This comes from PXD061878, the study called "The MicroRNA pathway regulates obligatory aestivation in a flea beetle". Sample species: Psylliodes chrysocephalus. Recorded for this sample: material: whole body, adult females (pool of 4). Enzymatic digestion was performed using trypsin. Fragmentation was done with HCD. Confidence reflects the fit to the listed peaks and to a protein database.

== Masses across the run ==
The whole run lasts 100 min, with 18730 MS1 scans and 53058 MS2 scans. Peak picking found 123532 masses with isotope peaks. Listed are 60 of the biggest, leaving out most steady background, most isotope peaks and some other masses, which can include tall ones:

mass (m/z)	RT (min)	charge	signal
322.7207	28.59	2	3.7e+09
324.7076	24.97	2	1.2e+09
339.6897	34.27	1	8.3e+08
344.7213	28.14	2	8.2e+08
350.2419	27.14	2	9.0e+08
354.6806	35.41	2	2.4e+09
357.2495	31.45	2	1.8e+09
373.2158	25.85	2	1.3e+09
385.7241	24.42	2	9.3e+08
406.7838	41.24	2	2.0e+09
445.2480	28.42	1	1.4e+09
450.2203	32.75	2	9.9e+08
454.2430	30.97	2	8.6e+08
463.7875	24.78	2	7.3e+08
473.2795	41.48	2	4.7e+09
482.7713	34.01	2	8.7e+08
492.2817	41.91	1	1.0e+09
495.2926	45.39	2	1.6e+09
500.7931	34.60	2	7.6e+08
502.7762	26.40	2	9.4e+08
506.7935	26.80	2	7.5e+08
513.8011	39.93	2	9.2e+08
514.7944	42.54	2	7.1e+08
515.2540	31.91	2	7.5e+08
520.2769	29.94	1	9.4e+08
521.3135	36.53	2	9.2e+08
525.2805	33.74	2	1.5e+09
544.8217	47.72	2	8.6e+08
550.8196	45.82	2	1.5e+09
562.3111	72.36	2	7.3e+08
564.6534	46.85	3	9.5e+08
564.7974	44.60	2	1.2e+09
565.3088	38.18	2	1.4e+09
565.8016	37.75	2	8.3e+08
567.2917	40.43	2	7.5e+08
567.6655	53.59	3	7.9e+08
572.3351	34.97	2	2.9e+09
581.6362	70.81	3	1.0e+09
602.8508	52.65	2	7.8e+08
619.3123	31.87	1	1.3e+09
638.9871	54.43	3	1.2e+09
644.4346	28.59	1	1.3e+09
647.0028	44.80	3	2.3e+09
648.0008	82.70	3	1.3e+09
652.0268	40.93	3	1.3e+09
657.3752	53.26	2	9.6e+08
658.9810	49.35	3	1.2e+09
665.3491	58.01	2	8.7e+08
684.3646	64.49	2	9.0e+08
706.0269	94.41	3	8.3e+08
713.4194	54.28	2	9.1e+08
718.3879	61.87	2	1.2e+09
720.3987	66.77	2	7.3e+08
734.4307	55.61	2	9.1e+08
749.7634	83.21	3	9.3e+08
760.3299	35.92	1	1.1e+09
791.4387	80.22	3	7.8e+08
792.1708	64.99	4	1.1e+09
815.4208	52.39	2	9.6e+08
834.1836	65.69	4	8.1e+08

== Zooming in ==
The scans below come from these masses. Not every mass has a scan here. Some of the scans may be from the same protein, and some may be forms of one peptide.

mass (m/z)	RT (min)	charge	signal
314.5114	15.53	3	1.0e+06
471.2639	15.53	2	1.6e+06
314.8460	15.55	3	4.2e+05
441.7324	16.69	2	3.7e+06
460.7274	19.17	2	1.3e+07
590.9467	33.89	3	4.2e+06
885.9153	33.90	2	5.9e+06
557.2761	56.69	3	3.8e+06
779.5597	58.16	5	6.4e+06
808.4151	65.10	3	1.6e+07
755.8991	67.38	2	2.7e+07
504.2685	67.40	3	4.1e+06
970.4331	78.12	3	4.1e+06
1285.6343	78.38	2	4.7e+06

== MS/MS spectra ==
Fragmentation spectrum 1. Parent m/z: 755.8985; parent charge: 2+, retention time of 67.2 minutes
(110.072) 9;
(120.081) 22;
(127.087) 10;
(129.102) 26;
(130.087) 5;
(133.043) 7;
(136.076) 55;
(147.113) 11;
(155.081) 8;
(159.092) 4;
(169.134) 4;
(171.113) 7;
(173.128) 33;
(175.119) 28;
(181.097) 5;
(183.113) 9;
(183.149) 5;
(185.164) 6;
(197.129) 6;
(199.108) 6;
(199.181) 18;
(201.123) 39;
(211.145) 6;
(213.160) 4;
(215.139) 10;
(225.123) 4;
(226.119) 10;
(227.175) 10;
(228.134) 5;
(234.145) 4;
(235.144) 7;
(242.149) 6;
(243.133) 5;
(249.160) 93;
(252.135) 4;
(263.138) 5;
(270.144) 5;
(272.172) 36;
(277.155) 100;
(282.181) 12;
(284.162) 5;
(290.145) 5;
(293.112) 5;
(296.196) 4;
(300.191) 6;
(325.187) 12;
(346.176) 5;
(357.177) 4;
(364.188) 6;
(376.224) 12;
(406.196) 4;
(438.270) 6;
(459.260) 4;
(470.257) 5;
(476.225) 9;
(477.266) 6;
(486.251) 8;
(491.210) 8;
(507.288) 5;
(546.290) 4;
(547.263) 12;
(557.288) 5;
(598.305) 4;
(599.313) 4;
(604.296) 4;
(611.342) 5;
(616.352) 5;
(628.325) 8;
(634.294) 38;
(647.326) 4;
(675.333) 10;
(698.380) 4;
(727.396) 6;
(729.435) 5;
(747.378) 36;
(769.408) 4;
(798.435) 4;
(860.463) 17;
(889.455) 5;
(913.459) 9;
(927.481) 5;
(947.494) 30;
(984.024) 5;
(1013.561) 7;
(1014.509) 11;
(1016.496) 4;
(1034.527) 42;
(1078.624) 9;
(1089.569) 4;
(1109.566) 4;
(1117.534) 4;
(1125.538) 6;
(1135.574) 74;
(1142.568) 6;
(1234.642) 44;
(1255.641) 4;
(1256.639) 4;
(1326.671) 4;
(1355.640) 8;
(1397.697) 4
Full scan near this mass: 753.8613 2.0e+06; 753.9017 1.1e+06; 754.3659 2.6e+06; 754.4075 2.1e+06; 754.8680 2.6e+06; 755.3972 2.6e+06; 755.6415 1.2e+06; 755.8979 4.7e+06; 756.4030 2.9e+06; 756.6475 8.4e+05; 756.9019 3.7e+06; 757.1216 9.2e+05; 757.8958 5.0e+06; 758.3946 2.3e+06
Sequences that fit:
  LYVTSSLLSAWDR [99%]
Protein: Methanethiol oxidase (PSYICH_LOCUS6523, A0A9P0CSW1)
Explained peaks: 277.155 b2; 249.160 a2; 1135.574 y10; 136.076 immonium Y; 1234.642 y11; 1034.527 y9; 201.123 internal VT; 634.294 y5; 747.378 y6; 173.128 internal VT-CO; 947.494 y8; 175.119 y1; 199.181 internal LL-CO; 860.463 y7; 376.224 b3; 547.263 y4; 227.175 internal LL; 183.113 internal VT-H2O; 476.225 y3; 235.144 internal YV-CO; 364.188 internal YVT; 477.266 b4; 346.176 internal YVT-H2O; 290.145 y2; 263.138 internal YV; 546.290 b5-H2O; 159.092 immonium W; 1397.697 y12; 459.260 b4-H2O

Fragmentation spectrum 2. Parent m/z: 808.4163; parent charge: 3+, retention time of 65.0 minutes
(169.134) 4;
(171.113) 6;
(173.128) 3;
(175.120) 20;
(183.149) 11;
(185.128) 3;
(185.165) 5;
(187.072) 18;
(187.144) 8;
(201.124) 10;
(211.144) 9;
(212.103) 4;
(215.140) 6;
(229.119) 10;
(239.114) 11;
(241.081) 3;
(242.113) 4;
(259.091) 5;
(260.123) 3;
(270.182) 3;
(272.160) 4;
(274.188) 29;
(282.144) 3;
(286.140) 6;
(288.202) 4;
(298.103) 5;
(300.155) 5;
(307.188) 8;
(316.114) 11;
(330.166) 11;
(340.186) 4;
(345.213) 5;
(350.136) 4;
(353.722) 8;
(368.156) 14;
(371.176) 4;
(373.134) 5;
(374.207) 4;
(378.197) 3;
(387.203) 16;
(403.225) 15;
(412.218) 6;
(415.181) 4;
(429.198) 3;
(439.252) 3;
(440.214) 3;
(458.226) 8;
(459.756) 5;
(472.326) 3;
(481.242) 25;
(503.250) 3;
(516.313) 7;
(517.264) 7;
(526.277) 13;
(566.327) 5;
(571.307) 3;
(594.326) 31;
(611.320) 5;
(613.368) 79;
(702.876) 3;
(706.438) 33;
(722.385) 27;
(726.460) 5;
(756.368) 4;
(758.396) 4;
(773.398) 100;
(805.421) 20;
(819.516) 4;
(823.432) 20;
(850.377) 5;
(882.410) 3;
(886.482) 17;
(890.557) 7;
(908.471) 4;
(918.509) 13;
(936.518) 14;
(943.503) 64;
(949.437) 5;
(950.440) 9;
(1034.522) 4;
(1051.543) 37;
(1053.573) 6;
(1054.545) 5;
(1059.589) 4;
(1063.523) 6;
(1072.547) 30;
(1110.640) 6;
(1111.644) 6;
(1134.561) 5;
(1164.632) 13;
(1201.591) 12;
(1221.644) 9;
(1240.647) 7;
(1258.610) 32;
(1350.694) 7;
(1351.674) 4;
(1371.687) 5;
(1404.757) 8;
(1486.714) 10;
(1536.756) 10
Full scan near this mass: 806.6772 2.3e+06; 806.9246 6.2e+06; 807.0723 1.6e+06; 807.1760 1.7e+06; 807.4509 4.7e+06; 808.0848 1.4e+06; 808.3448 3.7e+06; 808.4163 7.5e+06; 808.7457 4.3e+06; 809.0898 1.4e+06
Sequences that fit:
  THELIQTIDLGEEGIC[+57.0215]PLEVR with an M+1 precursor [99%]
Protein: Methanethiol oxidase (PSYICH_LOCUS6523, A0A9P0CSW1)
Explained peaks: 773.398 y6; 613.368 y5; 943.503 y8; 1051.543 b9; 1258.610 y11; 594.326 b5; 1072.547 y9; 274.188 y2; 722.385 b6; 481.242 b4; 175.120 y1; 805.421 b7-H2O; 823.432 b7; 187.072 internal GE; 886.482 y7; 387.203 y6 2+; 936.518 b8; 368.156 b3; 1164.632 b10; 918.509 b8-H2O; 526.277 b9 2+; 1201.591 y10; 239.114 b2; 316.114 internal GEE; 183.149 internal PL-CO; 330.166 internal TID; 229.119 internal ID; 1536.756 b14; 201.124 internal ID-CO; 1486.714 y13; 211.144 internal PL; 1221.644 b11; 458.226 internal QTID; 307.188 y5 2+; 187.144 internal TI-CO; 1350.694 b12; 516.313 y4; 517.264 b9-H2O 2+; 412.218 b7 2+; 171.113 internal LG; 286.140 internal DLG; 215.140 internal TI; 300.155 internal LGE; 1054.545 y9-H2O; 373.134 internal GEEG; 298.103 internal GEE-H2O; 1371.687 y12; 459.756 b8-H2O 2+; 259.091 internal EE; 566.327 a5; 415.181 internal DLGE; 756.368 y6-NH3; 1034.522 b9-NH3; 340.186 internal PLE; 371.176 internal IC[+57.0215]P; 378.197 y6-H2O 2+; 429.198 internal LGEE; 282.144 internal LGE-H2O; 241.081 internal EE-H2O

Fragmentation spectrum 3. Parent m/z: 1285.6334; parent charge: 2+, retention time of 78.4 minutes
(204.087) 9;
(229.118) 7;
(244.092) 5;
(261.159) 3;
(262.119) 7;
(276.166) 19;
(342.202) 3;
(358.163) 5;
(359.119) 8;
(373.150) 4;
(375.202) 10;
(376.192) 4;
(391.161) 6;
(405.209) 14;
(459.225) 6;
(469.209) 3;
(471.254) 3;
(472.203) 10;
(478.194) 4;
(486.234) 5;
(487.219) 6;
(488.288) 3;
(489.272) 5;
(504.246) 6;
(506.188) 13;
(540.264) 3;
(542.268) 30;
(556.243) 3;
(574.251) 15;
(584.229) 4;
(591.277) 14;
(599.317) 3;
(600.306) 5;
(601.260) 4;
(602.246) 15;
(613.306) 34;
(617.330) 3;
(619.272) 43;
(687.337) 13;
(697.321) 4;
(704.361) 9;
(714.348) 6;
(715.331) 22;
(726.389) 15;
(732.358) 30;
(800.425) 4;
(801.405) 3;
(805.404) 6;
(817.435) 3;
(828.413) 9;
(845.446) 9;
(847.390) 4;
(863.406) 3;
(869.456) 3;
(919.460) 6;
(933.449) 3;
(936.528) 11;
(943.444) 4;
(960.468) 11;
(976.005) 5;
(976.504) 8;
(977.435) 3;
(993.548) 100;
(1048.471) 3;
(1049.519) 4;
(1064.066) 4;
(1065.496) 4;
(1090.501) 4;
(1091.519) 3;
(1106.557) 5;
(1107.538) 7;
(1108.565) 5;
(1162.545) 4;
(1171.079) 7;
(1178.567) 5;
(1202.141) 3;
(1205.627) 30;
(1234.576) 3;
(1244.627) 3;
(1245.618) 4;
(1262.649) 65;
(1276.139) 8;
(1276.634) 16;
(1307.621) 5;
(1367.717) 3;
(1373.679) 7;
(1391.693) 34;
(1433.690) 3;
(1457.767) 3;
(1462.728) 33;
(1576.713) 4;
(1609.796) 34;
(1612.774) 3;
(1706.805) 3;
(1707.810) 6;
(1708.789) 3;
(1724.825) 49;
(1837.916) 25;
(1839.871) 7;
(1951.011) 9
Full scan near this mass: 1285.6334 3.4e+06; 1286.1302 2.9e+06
Sequences that fit:
  LDENFLIDFAEGPDGPLLAHETR with an M+1 precursor [99%]
Protein: Methanethiol oxidase (PSYICH_LOCUS6523, A0A9P0CSW1)
Explained peaks: 993.548 y9; 1262.649 y12; 1724.825 y16; 619.272 b5; 613.306 y5; 1391.693 y13; 1609.796 y15; 1462.728 y14; 732.358 b6; 542.268 y4; 1205.627 y11; 1837.916 y17; 715.331 b6-NH3; 276.166 y2; 1276.634 precursor-NH3 2+; 602.246 b5-NH3; 726.389 y6; 405.209 y3; 591.277 a5; 687.337 y13-H2O 2+; 506.188 internal DENF; 936.528 y8; 960.468 b8; 472.203 b4; 375.202 internal NFL; 845.446 b7; 1951.011 y18; 704.361 a6; 828.413 b7-NH3; 359.119 internal DEN; 1276.139 precursor-H2O 2+; 976.504 y18 2+ isotope; 1171.079 y21 2+; 1107.538 b9; 229.118 b2; 1373.679 y13-H2O; 262.119 internal NF; 391.161 internal ENF; 919.460 y17 2+; 504.246 internal ENFL; 805.404 y15 2+; 714.348 b6-H2O; 1707.810 y16-NH3; 244.092 internal EN; 358.163 b3; 489.272 internal FLID; 1178.567 b10; 976.005 y18 2+; 1108.565 y10; 1307.621 b11; 1106.557 y20 2+; 601.260 b5-H2O; 1090.501 b9-NH3; 1245.618 y12-NH3; 1576.713 b14; 943.444 b8-NH3; 373.150 internal ENF-H2O; 342.202 internal LID; 488.288 internal NFLI; 1244.627 y12-H2O; 261.159 internal FL; 1706.805 y16-H2O

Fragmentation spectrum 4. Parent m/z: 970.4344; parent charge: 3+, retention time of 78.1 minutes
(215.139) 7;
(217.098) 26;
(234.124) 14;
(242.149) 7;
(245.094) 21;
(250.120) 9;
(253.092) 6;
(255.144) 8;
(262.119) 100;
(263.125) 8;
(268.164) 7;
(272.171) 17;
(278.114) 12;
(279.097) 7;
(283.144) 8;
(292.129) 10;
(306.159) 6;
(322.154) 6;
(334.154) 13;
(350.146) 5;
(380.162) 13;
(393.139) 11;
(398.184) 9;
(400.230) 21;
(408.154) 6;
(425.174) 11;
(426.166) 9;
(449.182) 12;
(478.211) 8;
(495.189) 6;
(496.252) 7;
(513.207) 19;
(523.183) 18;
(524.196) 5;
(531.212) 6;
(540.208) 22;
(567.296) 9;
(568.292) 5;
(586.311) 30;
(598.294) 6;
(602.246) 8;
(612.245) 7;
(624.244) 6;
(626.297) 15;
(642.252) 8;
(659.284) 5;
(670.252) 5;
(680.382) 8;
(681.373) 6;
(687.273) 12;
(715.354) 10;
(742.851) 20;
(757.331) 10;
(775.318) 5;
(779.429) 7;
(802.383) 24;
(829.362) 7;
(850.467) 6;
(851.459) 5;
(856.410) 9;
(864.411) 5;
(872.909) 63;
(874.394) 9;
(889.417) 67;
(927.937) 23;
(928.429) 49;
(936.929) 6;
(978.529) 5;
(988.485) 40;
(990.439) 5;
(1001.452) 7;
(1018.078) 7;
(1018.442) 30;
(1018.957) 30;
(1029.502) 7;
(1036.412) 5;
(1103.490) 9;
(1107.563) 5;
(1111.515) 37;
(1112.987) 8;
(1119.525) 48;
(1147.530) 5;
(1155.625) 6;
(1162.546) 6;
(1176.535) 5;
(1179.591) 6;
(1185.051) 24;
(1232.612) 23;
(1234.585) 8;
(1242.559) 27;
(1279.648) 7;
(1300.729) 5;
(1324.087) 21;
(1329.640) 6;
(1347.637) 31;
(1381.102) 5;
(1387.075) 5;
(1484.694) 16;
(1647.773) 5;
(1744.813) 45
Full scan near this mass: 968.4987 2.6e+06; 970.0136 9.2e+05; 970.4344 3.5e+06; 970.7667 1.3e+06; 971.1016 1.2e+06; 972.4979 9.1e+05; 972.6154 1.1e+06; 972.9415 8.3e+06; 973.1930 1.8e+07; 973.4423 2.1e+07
Sequences that fit:
  FNYDFWYQPYHDIMVSSEWGAPR with an M+1 precursor [99%]
Protein: Methanethiol oxidase (PSYICH_LOCUS6523, A0A9P0CSW1)
Explained peaks: 262.119 b2; 889.417 y8; 872.909 y15 2+; 928.429 y16-NH3 2+; 1119.525 y10; 1744.813 y15; 988.485 y9; 1111.515 y18 2+; 1347.637 y12; 586.311 y5; 1242.559 y20 2+; 802.383 y7; 1185.051 y19 2+; 1232.612 y11; 927.937 y16-H2O 2+; 540.208 b4; 400.230 y4; 1324.087 y21 2+; 245.094 b2-NH3; 742.851 y13 2+; 513.207 internal PYHD; 523.183 b4-NH3; 272.171 y2; 1484.694 y13; 626.297 internal PYHDI; 234.124 a2; 334.154 internal FW; 278.114 internal NY; 449.182 internal DFW; 687.273 b5; 393.139 internal NYD; 757.331 internal PYHDIM; 715.354 y6; 292.129 internal YQ; 426.166 internal YDF; 250.120 internal NY-CO; 398.184 internal PYH; 478.211 internal WYQ; 255.144 y2-NH3; 612.245 internal YDFW; 279.097 internal YD; 253.092 internal HD; 1329.640 y12-H2O; 936.929 y16 2+; 408.154 b3-NH3; 306.159 internal FW-CO; 1381.102 y22 2+; 1647.773 y14; 659.284 a5; 1176.535 y19-NH3 2+; 1036.412 b7; 670.252 b5-NH3

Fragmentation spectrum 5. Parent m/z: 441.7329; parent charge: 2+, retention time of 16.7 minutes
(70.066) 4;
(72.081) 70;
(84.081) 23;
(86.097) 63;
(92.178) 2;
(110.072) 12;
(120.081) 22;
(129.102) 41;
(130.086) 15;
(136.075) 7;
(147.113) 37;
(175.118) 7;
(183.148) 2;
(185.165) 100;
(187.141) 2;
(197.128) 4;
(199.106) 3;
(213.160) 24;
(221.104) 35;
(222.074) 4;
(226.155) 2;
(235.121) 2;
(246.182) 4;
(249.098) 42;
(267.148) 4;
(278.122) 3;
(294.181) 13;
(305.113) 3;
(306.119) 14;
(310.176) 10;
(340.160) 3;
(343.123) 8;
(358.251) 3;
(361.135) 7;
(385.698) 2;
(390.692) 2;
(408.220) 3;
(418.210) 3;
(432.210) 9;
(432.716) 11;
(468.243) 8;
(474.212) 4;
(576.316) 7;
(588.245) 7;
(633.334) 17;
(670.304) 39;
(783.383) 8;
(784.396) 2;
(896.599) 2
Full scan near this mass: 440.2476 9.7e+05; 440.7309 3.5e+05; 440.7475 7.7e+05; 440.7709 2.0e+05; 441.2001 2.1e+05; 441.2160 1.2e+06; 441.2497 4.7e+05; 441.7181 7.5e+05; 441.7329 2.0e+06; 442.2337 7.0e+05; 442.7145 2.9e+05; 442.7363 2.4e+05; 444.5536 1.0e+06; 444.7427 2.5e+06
Sequences that fit:
  VLSDSAYK [80%]
Protein: Methanethiol oxidase (PSYICH_LOCUS6523, A0A9P0CSW1), if the peptide is right
Explained peaks: 185.165 a2; 72.081 immonium V; 86.097 immonium L/I; 129.102 y1-H2O; 670.304 y6; 147.113 y1; 213.160 b2; 84.081 immonium K-NH3; 130.086 y1-NH3; 310.176 y2; 468.243 y4; 783.383 y7; 136.075 immonium Y; 361.135 internal SDSA

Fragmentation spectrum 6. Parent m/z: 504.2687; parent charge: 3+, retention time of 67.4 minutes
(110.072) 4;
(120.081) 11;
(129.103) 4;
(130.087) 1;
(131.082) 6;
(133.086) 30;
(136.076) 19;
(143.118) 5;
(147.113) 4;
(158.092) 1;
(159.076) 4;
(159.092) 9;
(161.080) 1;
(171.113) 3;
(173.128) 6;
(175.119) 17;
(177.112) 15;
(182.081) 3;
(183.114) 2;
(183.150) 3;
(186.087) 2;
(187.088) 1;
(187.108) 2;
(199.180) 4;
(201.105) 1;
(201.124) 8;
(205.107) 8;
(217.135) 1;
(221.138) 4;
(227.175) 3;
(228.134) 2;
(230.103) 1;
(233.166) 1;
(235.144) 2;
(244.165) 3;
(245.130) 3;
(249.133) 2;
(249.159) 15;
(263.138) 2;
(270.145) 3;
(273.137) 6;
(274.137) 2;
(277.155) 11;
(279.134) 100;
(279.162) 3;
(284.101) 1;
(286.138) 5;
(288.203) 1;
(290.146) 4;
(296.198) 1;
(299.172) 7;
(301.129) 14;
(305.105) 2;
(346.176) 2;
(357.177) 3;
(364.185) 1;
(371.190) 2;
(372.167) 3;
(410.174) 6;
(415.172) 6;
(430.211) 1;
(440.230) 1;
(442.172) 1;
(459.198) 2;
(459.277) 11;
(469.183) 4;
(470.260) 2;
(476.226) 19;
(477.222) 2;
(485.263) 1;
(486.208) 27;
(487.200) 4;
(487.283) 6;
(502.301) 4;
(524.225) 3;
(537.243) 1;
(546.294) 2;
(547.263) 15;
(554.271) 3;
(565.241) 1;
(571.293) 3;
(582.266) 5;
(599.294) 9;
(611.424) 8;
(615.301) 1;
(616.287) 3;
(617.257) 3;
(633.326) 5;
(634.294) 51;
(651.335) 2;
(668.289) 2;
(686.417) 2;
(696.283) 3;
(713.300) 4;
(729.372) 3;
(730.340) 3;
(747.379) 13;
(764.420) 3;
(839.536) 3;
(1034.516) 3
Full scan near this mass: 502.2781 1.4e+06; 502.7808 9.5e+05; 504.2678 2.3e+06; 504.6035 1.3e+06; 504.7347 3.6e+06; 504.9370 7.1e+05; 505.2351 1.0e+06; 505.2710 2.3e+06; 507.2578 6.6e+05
The same neutral mass as scan 1, in a different charge state and at about the same time. Shared peaks include that scan's b2, y1, y2, y3, y4, y5 and y6.
Sequences that fit:
  LYVTSSLLSAWDR [99%]
Protein: Methanethiol oxidase (PSYICH_LOCUS6523, A0A9P0CSW1)
Explained peaks: 634.294 y5; 136.076 immonium Y; 476.226 y3; 175.119 y1; 249.159 a2; 547.263 y4; 747.379 y6; 277.155 b2; 159.092 immonium W; 633.326 b6-H2O; 290.146 y2; 616.287 y5-H2O; 729.372 y6-H2O; 764.420 b7; 346.176 internal YVT-H2O; 651.335 b6; 546.294 b5-H2O; 459.198 y3-NH3; 274.137 y4 2+; 364.185 internal YVT; 230.103 y3-NH3 2+; 158.092 y1-NH3

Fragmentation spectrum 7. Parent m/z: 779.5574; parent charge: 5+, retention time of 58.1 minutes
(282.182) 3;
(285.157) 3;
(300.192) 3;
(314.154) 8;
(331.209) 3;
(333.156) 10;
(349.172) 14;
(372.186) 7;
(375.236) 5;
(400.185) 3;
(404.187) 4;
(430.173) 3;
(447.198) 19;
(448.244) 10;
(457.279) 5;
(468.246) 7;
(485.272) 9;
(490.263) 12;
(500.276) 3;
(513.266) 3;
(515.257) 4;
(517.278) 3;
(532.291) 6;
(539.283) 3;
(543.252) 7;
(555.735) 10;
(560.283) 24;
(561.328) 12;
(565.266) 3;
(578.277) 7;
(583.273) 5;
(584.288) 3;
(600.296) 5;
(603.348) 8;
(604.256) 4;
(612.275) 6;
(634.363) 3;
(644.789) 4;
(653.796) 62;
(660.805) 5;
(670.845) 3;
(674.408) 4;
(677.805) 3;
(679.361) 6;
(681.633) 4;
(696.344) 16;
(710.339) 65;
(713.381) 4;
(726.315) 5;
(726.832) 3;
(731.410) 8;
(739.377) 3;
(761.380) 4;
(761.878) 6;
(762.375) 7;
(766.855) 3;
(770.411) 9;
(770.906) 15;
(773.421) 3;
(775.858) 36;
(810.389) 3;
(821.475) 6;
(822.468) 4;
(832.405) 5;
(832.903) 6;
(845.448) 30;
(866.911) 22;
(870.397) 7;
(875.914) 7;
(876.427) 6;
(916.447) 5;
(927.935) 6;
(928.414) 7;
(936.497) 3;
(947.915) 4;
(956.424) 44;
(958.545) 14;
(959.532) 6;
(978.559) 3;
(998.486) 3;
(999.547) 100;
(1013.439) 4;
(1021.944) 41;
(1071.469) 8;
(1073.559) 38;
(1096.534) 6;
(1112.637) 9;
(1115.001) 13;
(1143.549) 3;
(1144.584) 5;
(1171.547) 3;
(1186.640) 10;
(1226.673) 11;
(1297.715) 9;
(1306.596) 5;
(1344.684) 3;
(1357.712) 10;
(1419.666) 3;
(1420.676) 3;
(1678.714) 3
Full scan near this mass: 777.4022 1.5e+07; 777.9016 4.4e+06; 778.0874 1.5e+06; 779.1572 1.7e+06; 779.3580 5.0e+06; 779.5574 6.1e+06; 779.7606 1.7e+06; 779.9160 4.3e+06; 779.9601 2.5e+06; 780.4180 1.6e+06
Sequences that fit:
  VPHTTHC[+57.0215]LSTGDIMISVMGDNDDNGKC[+57.0215]DFILVDSK with an M+2 precursor [90%]
Protein: Methanethiol oxidase (PSYICH_LOCUS6523, A0A9P0CSW1)
Explained peaks: 710.339 b13 2+; 653.796 b12 2+; 956.424 y17 2+; 1021.944 y18 2+; 775.858 b14 2+; 866.911 b16-H2O 2+; 349.172 y3; 1115.001 y20 2+; 561.328 y5; 448.244 y4; 1071.469 y19 2+; 870.397 y15 2+; 875.914 b16 2+; 832.903 b15 2+ isotope; 821.475 y7; 1096.534 y9; 832.405 b15 2+; 1306.596 b12; 916.447 b17-H2O 2+; 947.915 y17-NH3 2+; 644.789 b12-H2O 2+; 1013.439 y18-NH3 2+; 674.408 y6; 681.633 y18 3+; 584.288 b16 3+; 282.182 internal ISV-H2O; 936.497 y8; 1171.547 y21 2+; 1420.676 b13 isotope; 300.192 internal ISV; 1419.666 b13; 766.855 b14-H2O 2+

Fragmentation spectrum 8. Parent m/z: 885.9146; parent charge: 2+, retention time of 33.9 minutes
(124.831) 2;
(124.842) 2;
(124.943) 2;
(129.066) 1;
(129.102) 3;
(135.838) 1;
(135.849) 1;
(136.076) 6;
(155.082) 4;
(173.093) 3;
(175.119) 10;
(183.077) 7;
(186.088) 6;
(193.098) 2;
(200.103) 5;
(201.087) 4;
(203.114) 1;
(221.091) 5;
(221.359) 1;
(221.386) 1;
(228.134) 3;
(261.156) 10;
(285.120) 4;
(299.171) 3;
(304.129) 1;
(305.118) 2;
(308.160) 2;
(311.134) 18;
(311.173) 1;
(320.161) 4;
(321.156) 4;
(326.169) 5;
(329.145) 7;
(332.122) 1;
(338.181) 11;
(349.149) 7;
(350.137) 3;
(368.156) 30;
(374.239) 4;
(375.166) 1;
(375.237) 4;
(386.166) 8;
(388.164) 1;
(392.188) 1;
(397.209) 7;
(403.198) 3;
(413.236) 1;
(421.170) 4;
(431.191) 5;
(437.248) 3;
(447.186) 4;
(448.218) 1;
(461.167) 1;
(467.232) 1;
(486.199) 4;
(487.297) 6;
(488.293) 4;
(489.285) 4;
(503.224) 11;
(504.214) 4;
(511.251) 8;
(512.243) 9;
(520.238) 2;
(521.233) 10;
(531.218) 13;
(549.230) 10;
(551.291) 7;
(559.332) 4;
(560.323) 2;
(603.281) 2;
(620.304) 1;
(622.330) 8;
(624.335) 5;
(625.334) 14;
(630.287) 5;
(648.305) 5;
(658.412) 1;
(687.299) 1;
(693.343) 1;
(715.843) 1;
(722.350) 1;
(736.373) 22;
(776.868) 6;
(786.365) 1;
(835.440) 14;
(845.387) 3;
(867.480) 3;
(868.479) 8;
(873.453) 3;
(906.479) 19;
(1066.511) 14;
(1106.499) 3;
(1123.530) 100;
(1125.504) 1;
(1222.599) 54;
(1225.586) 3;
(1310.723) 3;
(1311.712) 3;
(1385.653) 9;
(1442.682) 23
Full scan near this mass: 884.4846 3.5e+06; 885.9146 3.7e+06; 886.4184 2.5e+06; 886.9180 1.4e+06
Sequences that fit:
  EAQGYVGC[+57.0215]AVNANVYR [99%]
Protein: Methanethiol oxidase (PSYICH_LOCUS6523, A0A9P0CSW1)
Explained peaks: 1123.530 y10; 1222.599 y11; 368.156 b4-H2O; 1442.682 y13; 736.373 y6; 906.479 y8; 311.134 b3-H2O; 1066.511 y9; 835.440 y7; 531.218 b5-H2O; 338.181 y2; 521.233 a5; 175.119 y1; 549.230 b5; 1385.653 y12; 386.166 b4; 622.330 y5; 551.291 y4; 349.149 internal QGY; 183.077 b2-H2O; 329.145 b3; 136.076 immonium Y; 186.088 internal QG; 200.103 internal AQ; 630.287 b6-H2O; 221.091 internal GY; 320.161 internal GYV; 201.087 b2; 321.156 y2-NH3; 437.248 y3; 1106.499 y10-NH3; 173.093 a2; 193.098 internal GY-CO; 388.164 internal VGC[+57.0215]A; 448.218 internal QGYV

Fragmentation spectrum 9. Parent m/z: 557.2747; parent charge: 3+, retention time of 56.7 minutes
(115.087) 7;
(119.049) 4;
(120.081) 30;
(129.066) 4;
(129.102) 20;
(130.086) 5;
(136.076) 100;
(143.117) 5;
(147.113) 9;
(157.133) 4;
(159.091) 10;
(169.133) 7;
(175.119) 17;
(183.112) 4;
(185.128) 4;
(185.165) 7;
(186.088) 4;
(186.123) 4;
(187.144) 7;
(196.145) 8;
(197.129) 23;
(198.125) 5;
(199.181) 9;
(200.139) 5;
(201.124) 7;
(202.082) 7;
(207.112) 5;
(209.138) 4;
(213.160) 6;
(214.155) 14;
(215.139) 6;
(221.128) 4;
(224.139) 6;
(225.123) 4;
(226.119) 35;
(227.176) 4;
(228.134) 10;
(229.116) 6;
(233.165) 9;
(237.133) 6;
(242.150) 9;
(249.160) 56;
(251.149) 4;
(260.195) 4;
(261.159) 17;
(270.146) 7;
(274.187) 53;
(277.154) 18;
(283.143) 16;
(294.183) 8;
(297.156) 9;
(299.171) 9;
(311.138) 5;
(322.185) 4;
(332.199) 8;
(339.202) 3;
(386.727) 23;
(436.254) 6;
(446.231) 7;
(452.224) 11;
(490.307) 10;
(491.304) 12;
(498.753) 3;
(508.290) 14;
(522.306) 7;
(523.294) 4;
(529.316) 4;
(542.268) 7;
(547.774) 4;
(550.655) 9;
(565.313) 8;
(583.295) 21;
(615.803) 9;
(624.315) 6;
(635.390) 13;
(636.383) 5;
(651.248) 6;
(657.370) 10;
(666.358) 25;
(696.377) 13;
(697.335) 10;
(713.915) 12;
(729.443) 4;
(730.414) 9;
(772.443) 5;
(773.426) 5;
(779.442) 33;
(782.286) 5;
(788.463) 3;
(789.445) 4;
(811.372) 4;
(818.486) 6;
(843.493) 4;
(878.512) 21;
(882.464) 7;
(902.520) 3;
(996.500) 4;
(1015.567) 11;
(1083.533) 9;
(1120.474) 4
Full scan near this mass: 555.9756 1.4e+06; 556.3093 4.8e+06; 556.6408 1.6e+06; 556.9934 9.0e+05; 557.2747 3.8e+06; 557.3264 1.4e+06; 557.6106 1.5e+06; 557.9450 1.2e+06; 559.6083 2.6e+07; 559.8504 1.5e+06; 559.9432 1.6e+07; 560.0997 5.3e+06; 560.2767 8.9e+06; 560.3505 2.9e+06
Sequences that fit:
  YLYFSNWLHGDVR [99%]
Protein: Methanethiol oxidase (PSYICH_LOCUS6523, A0A9P0CSW1)
Explained peaks: 136.076 immonium Y; 249.160 a2; 274.187 y2; 120.081 immonium F; 583.295 y5; 277.154 b2; 175.119 y1; 283.143 y5-H2O 2+; 696.377 y6; 697.335 y11 2+; 159.091 immonium W; 615.803 y10 2+; 1083.533 y9; 446.231 y4; 882.464 y7; 542.268 y9 2+; 996.500 y8; 498.753 y8 2+
Looks chimeric with: QLLNALHVITLYNR, 3+, precursor 556.66. Ions: 242.150 b2; 452.224 y3; 666.358 y5; 779.442 y6; 878.512 y7; 1015.567 y8

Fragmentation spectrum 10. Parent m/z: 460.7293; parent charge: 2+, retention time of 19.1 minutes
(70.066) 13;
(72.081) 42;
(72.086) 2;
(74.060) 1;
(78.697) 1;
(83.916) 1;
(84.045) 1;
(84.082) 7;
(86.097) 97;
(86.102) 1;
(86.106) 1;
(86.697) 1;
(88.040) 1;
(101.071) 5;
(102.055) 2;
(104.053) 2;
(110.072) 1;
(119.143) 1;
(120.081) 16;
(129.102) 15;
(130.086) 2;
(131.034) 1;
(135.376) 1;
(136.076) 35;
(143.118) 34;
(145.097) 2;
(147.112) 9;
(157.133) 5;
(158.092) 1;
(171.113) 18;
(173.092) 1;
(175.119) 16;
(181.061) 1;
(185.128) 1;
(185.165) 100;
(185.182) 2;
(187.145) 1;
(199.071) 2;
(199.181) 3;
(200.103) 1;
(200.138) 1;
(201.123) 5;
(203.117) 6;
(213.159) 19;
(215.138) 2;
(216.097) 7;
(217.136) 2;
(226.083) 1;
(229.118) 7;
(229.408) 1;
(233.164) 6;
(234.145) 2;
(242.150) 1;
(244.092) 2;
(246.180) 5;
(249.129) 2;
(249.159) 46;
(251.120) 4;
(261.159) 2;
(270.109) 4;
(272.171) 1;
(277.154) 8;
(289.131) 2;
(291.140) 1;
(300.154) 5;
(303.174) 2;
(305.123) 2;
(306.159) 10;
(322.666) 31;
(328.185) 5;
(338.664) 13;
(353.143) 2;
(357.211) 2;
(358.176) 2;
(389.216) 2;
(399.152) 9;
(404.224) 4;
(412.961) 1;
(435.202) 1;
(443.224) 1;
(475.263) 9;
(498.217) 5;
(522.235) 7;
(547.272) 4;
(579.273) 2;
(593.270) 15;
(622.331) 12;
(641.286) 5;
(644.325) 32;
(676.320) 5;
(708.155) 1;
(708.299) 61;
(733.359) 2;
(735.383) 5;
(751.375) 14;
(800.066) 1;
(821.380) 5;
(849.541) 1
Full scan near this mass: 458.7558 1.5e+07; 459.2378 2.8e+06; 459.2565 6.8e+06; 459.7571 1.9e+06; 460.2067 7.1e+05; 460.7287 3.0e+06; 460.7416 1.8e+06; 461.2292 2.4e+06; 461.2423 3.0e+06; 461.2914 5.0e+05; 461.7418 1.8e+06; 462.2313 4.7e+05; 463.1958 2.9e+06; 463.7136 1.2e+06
Sequences that fit:
  VIDASEMR [99%]
Protein: Methanethiol oxidase (PSYICH_LOCUS6523, A0A9P0CSW1)
Explained peaks: 185.165 a2; 86.097 immonium L/I; 708.299 y6; 72.081 immonium V; 213.159 b2; 175.119 y1; 593.270 y5; 306.159 y2; 522.235 y4; 229.118 internal ID; 821.380 y7; 328.185 b3; 201.123 internal ID-CO; 300.154 internal IDA; 102.055 immonium E; 104.053 immonium M; 289.131 y2-NH3; 84.045 immonium E-H2O; 88.040 immonium D; 435.202 y3; 158.092 y1-NH3

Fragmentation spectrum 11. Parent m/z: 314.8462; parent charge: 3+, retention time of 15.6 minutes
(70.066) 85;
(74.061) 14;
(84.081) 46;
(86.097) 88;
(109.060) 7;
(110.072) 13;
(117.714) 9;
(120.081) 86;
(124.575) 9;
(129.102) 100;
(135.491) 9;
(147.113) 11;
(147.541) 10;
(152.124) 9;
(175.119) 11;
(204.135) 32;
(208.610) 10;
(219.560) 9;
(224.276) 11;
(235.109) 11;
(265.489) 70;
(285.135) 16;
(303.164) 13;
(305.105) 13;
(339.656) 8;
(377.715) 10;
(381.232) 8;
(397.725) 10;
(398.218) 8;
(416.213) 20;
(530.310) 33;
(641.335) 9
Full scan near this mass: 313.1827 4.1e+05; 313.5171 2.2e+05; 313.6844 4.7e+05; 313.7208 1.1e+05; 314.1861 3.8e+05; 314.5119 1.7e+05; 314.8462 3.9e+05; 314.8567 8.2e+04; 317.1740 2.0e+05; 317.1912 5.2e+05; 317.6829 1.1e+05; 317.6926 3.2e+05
Sequences that fit:
  FHLKPDGK with an M+1 precursor [99%]
Protein: Methanethiol oxidase (PSYICH_LOCUS6523, A0A9P0CSW1)
Explained peaks: 129.102 y1-H2O; 86.097 immonium L/I; 120.081 immonium F; 70.066 immonium P; 265.489 y7 3+; 84.081 immonium K-NH3; 204.135 y2; 416.213 y4; 285.135 b2; 74.061 y1 2+; 110.072 immonium H; 147.113 y1; 397.725 y7 2+; 208.610 y4 2+; 398.218 b3

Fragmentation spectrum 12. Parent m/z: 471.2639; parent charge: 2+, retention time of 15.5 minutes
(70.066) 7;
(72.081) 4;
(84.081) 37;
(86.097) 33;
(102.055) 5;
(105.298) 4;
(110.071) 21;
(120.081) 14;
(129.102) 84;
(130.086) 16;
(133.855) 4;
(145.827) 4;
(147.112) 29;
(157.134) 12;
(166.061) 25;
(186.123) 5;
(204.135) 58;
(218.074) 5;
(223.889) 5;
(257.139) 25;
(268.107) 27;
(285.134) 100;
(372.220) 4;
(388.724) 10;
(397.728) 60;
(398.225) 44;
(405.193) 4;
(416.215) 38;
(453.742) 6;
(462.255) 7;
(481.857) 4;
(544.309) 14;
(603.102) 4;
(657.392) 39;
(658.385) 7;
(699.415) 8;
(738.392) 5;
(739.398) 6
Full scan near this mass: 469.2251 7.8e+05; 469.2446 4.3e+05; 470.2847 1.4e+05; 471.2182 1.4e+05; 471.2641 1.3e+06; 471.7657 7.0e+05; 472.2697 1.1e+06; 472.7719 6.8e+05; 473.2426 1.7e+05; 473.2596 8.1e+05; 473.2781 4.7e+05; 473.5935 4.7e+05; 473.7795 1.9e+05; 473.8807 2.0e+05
Sequences that fit:
  FHLKPDGK [99%]
Protein: Methanethiol oxidase (PSYICH_LOCUS6523, A0A9P0CSW1)
Explained peaks: 285.134 b2; 129.102 y1-H2O; 397.728 y7 2+; 204.135 y2; 398.225 b3; 657.392 y6; 416.215 y4; 84.081 immonium K-NH3; 86.097 immonium L/I; 147.112 y1; 257.139 a2; 110.071 immonium H; 130.086 y1-NH3; 120.081 immonium F; 544.309 y5; 388.724 y7-H2O 2+; 462.255 precursor-H2O 2+; 70.066 immonium P; 186.123 y2-H2O; 738.392 b6

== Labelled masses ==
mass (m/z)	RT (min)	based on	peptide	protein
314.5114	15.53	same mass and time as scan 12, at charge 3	FHLKPDGK	Methanethiol oxidase (A0A9P0CSW1)
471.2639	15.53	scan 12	FHLKPDGK	Methanethiol oxidase (A0A9P0CSW1)
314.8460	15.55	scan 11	FHLKPDGK with an M+1 precursor	Methanethiol oxidase (A0A9P0CSW1)
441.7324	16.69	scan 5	VLSDSAYK (uncertain)	Methanethiol oxidase (A0A9P0CSW1), if the peptide is right
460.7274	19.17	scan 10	VIDASEMR	Methanethiol oxidase (A0A9P0CSW1)
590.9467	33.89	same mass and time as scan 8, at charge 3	EAQGYVGC[+57.0215]AVNANVYR	Methanethiol oxidase (A0A9P0CSW1)
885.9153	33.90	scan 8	EAQGYVGC[+57.0215]AVNANVYR	Methanethiol oxidase (A0A9P0CSW1)
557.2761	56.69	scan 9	YLYFSNWLHGDVR	Methanethiol oxidase (A0A9P0CSW1)
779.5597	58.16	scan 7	VPHTTHC[+57.0215]LSTGDIMISVMGDNDDNGKC[+57.0215]DFILVDSK with an M+2 precursor	Methanethiol oxidase (A0A9P0CSW1)
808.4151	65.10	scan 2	THELIQTIDLGEEGIC[+57.0215]PLEVR with an M+1 precursor	Methanethiol oxidase (A0A9P0CSW1)
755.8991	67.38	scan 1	LYVTSSLLSAWDR	Methanethiol oxidase (A0A9P0CSW1)
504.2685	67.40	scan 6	LYVTSSLLSAWDR	Methanethiol oxidase (A0A9P0CSW1)
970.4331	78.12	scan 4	FNYDFWYQPYHDIMVSSEWGAPR with an M+1 precursor	Methanethiol oxidase (A0A9P0CSW1)
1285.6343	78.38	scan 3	LDENFLIDFAEGPDGPLLAHETR with an M+1 precursor	Methanethiol oxidase (A0A9P0CSW1)

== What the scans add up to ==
- Scans 1, 2, 3, 4, 6, 7, 8, 9, 10, 11 and 12: 9 peptides of Methanethiol oxidase (PSYICH_LOCUS6523, A0A9P0CSW1). These scans cover residues 122-129, 135-169, 186-208, 236-256, 263-286, 324-336, 402-414 and 441-463 of its 478 residues. Scan 5 may belong here too.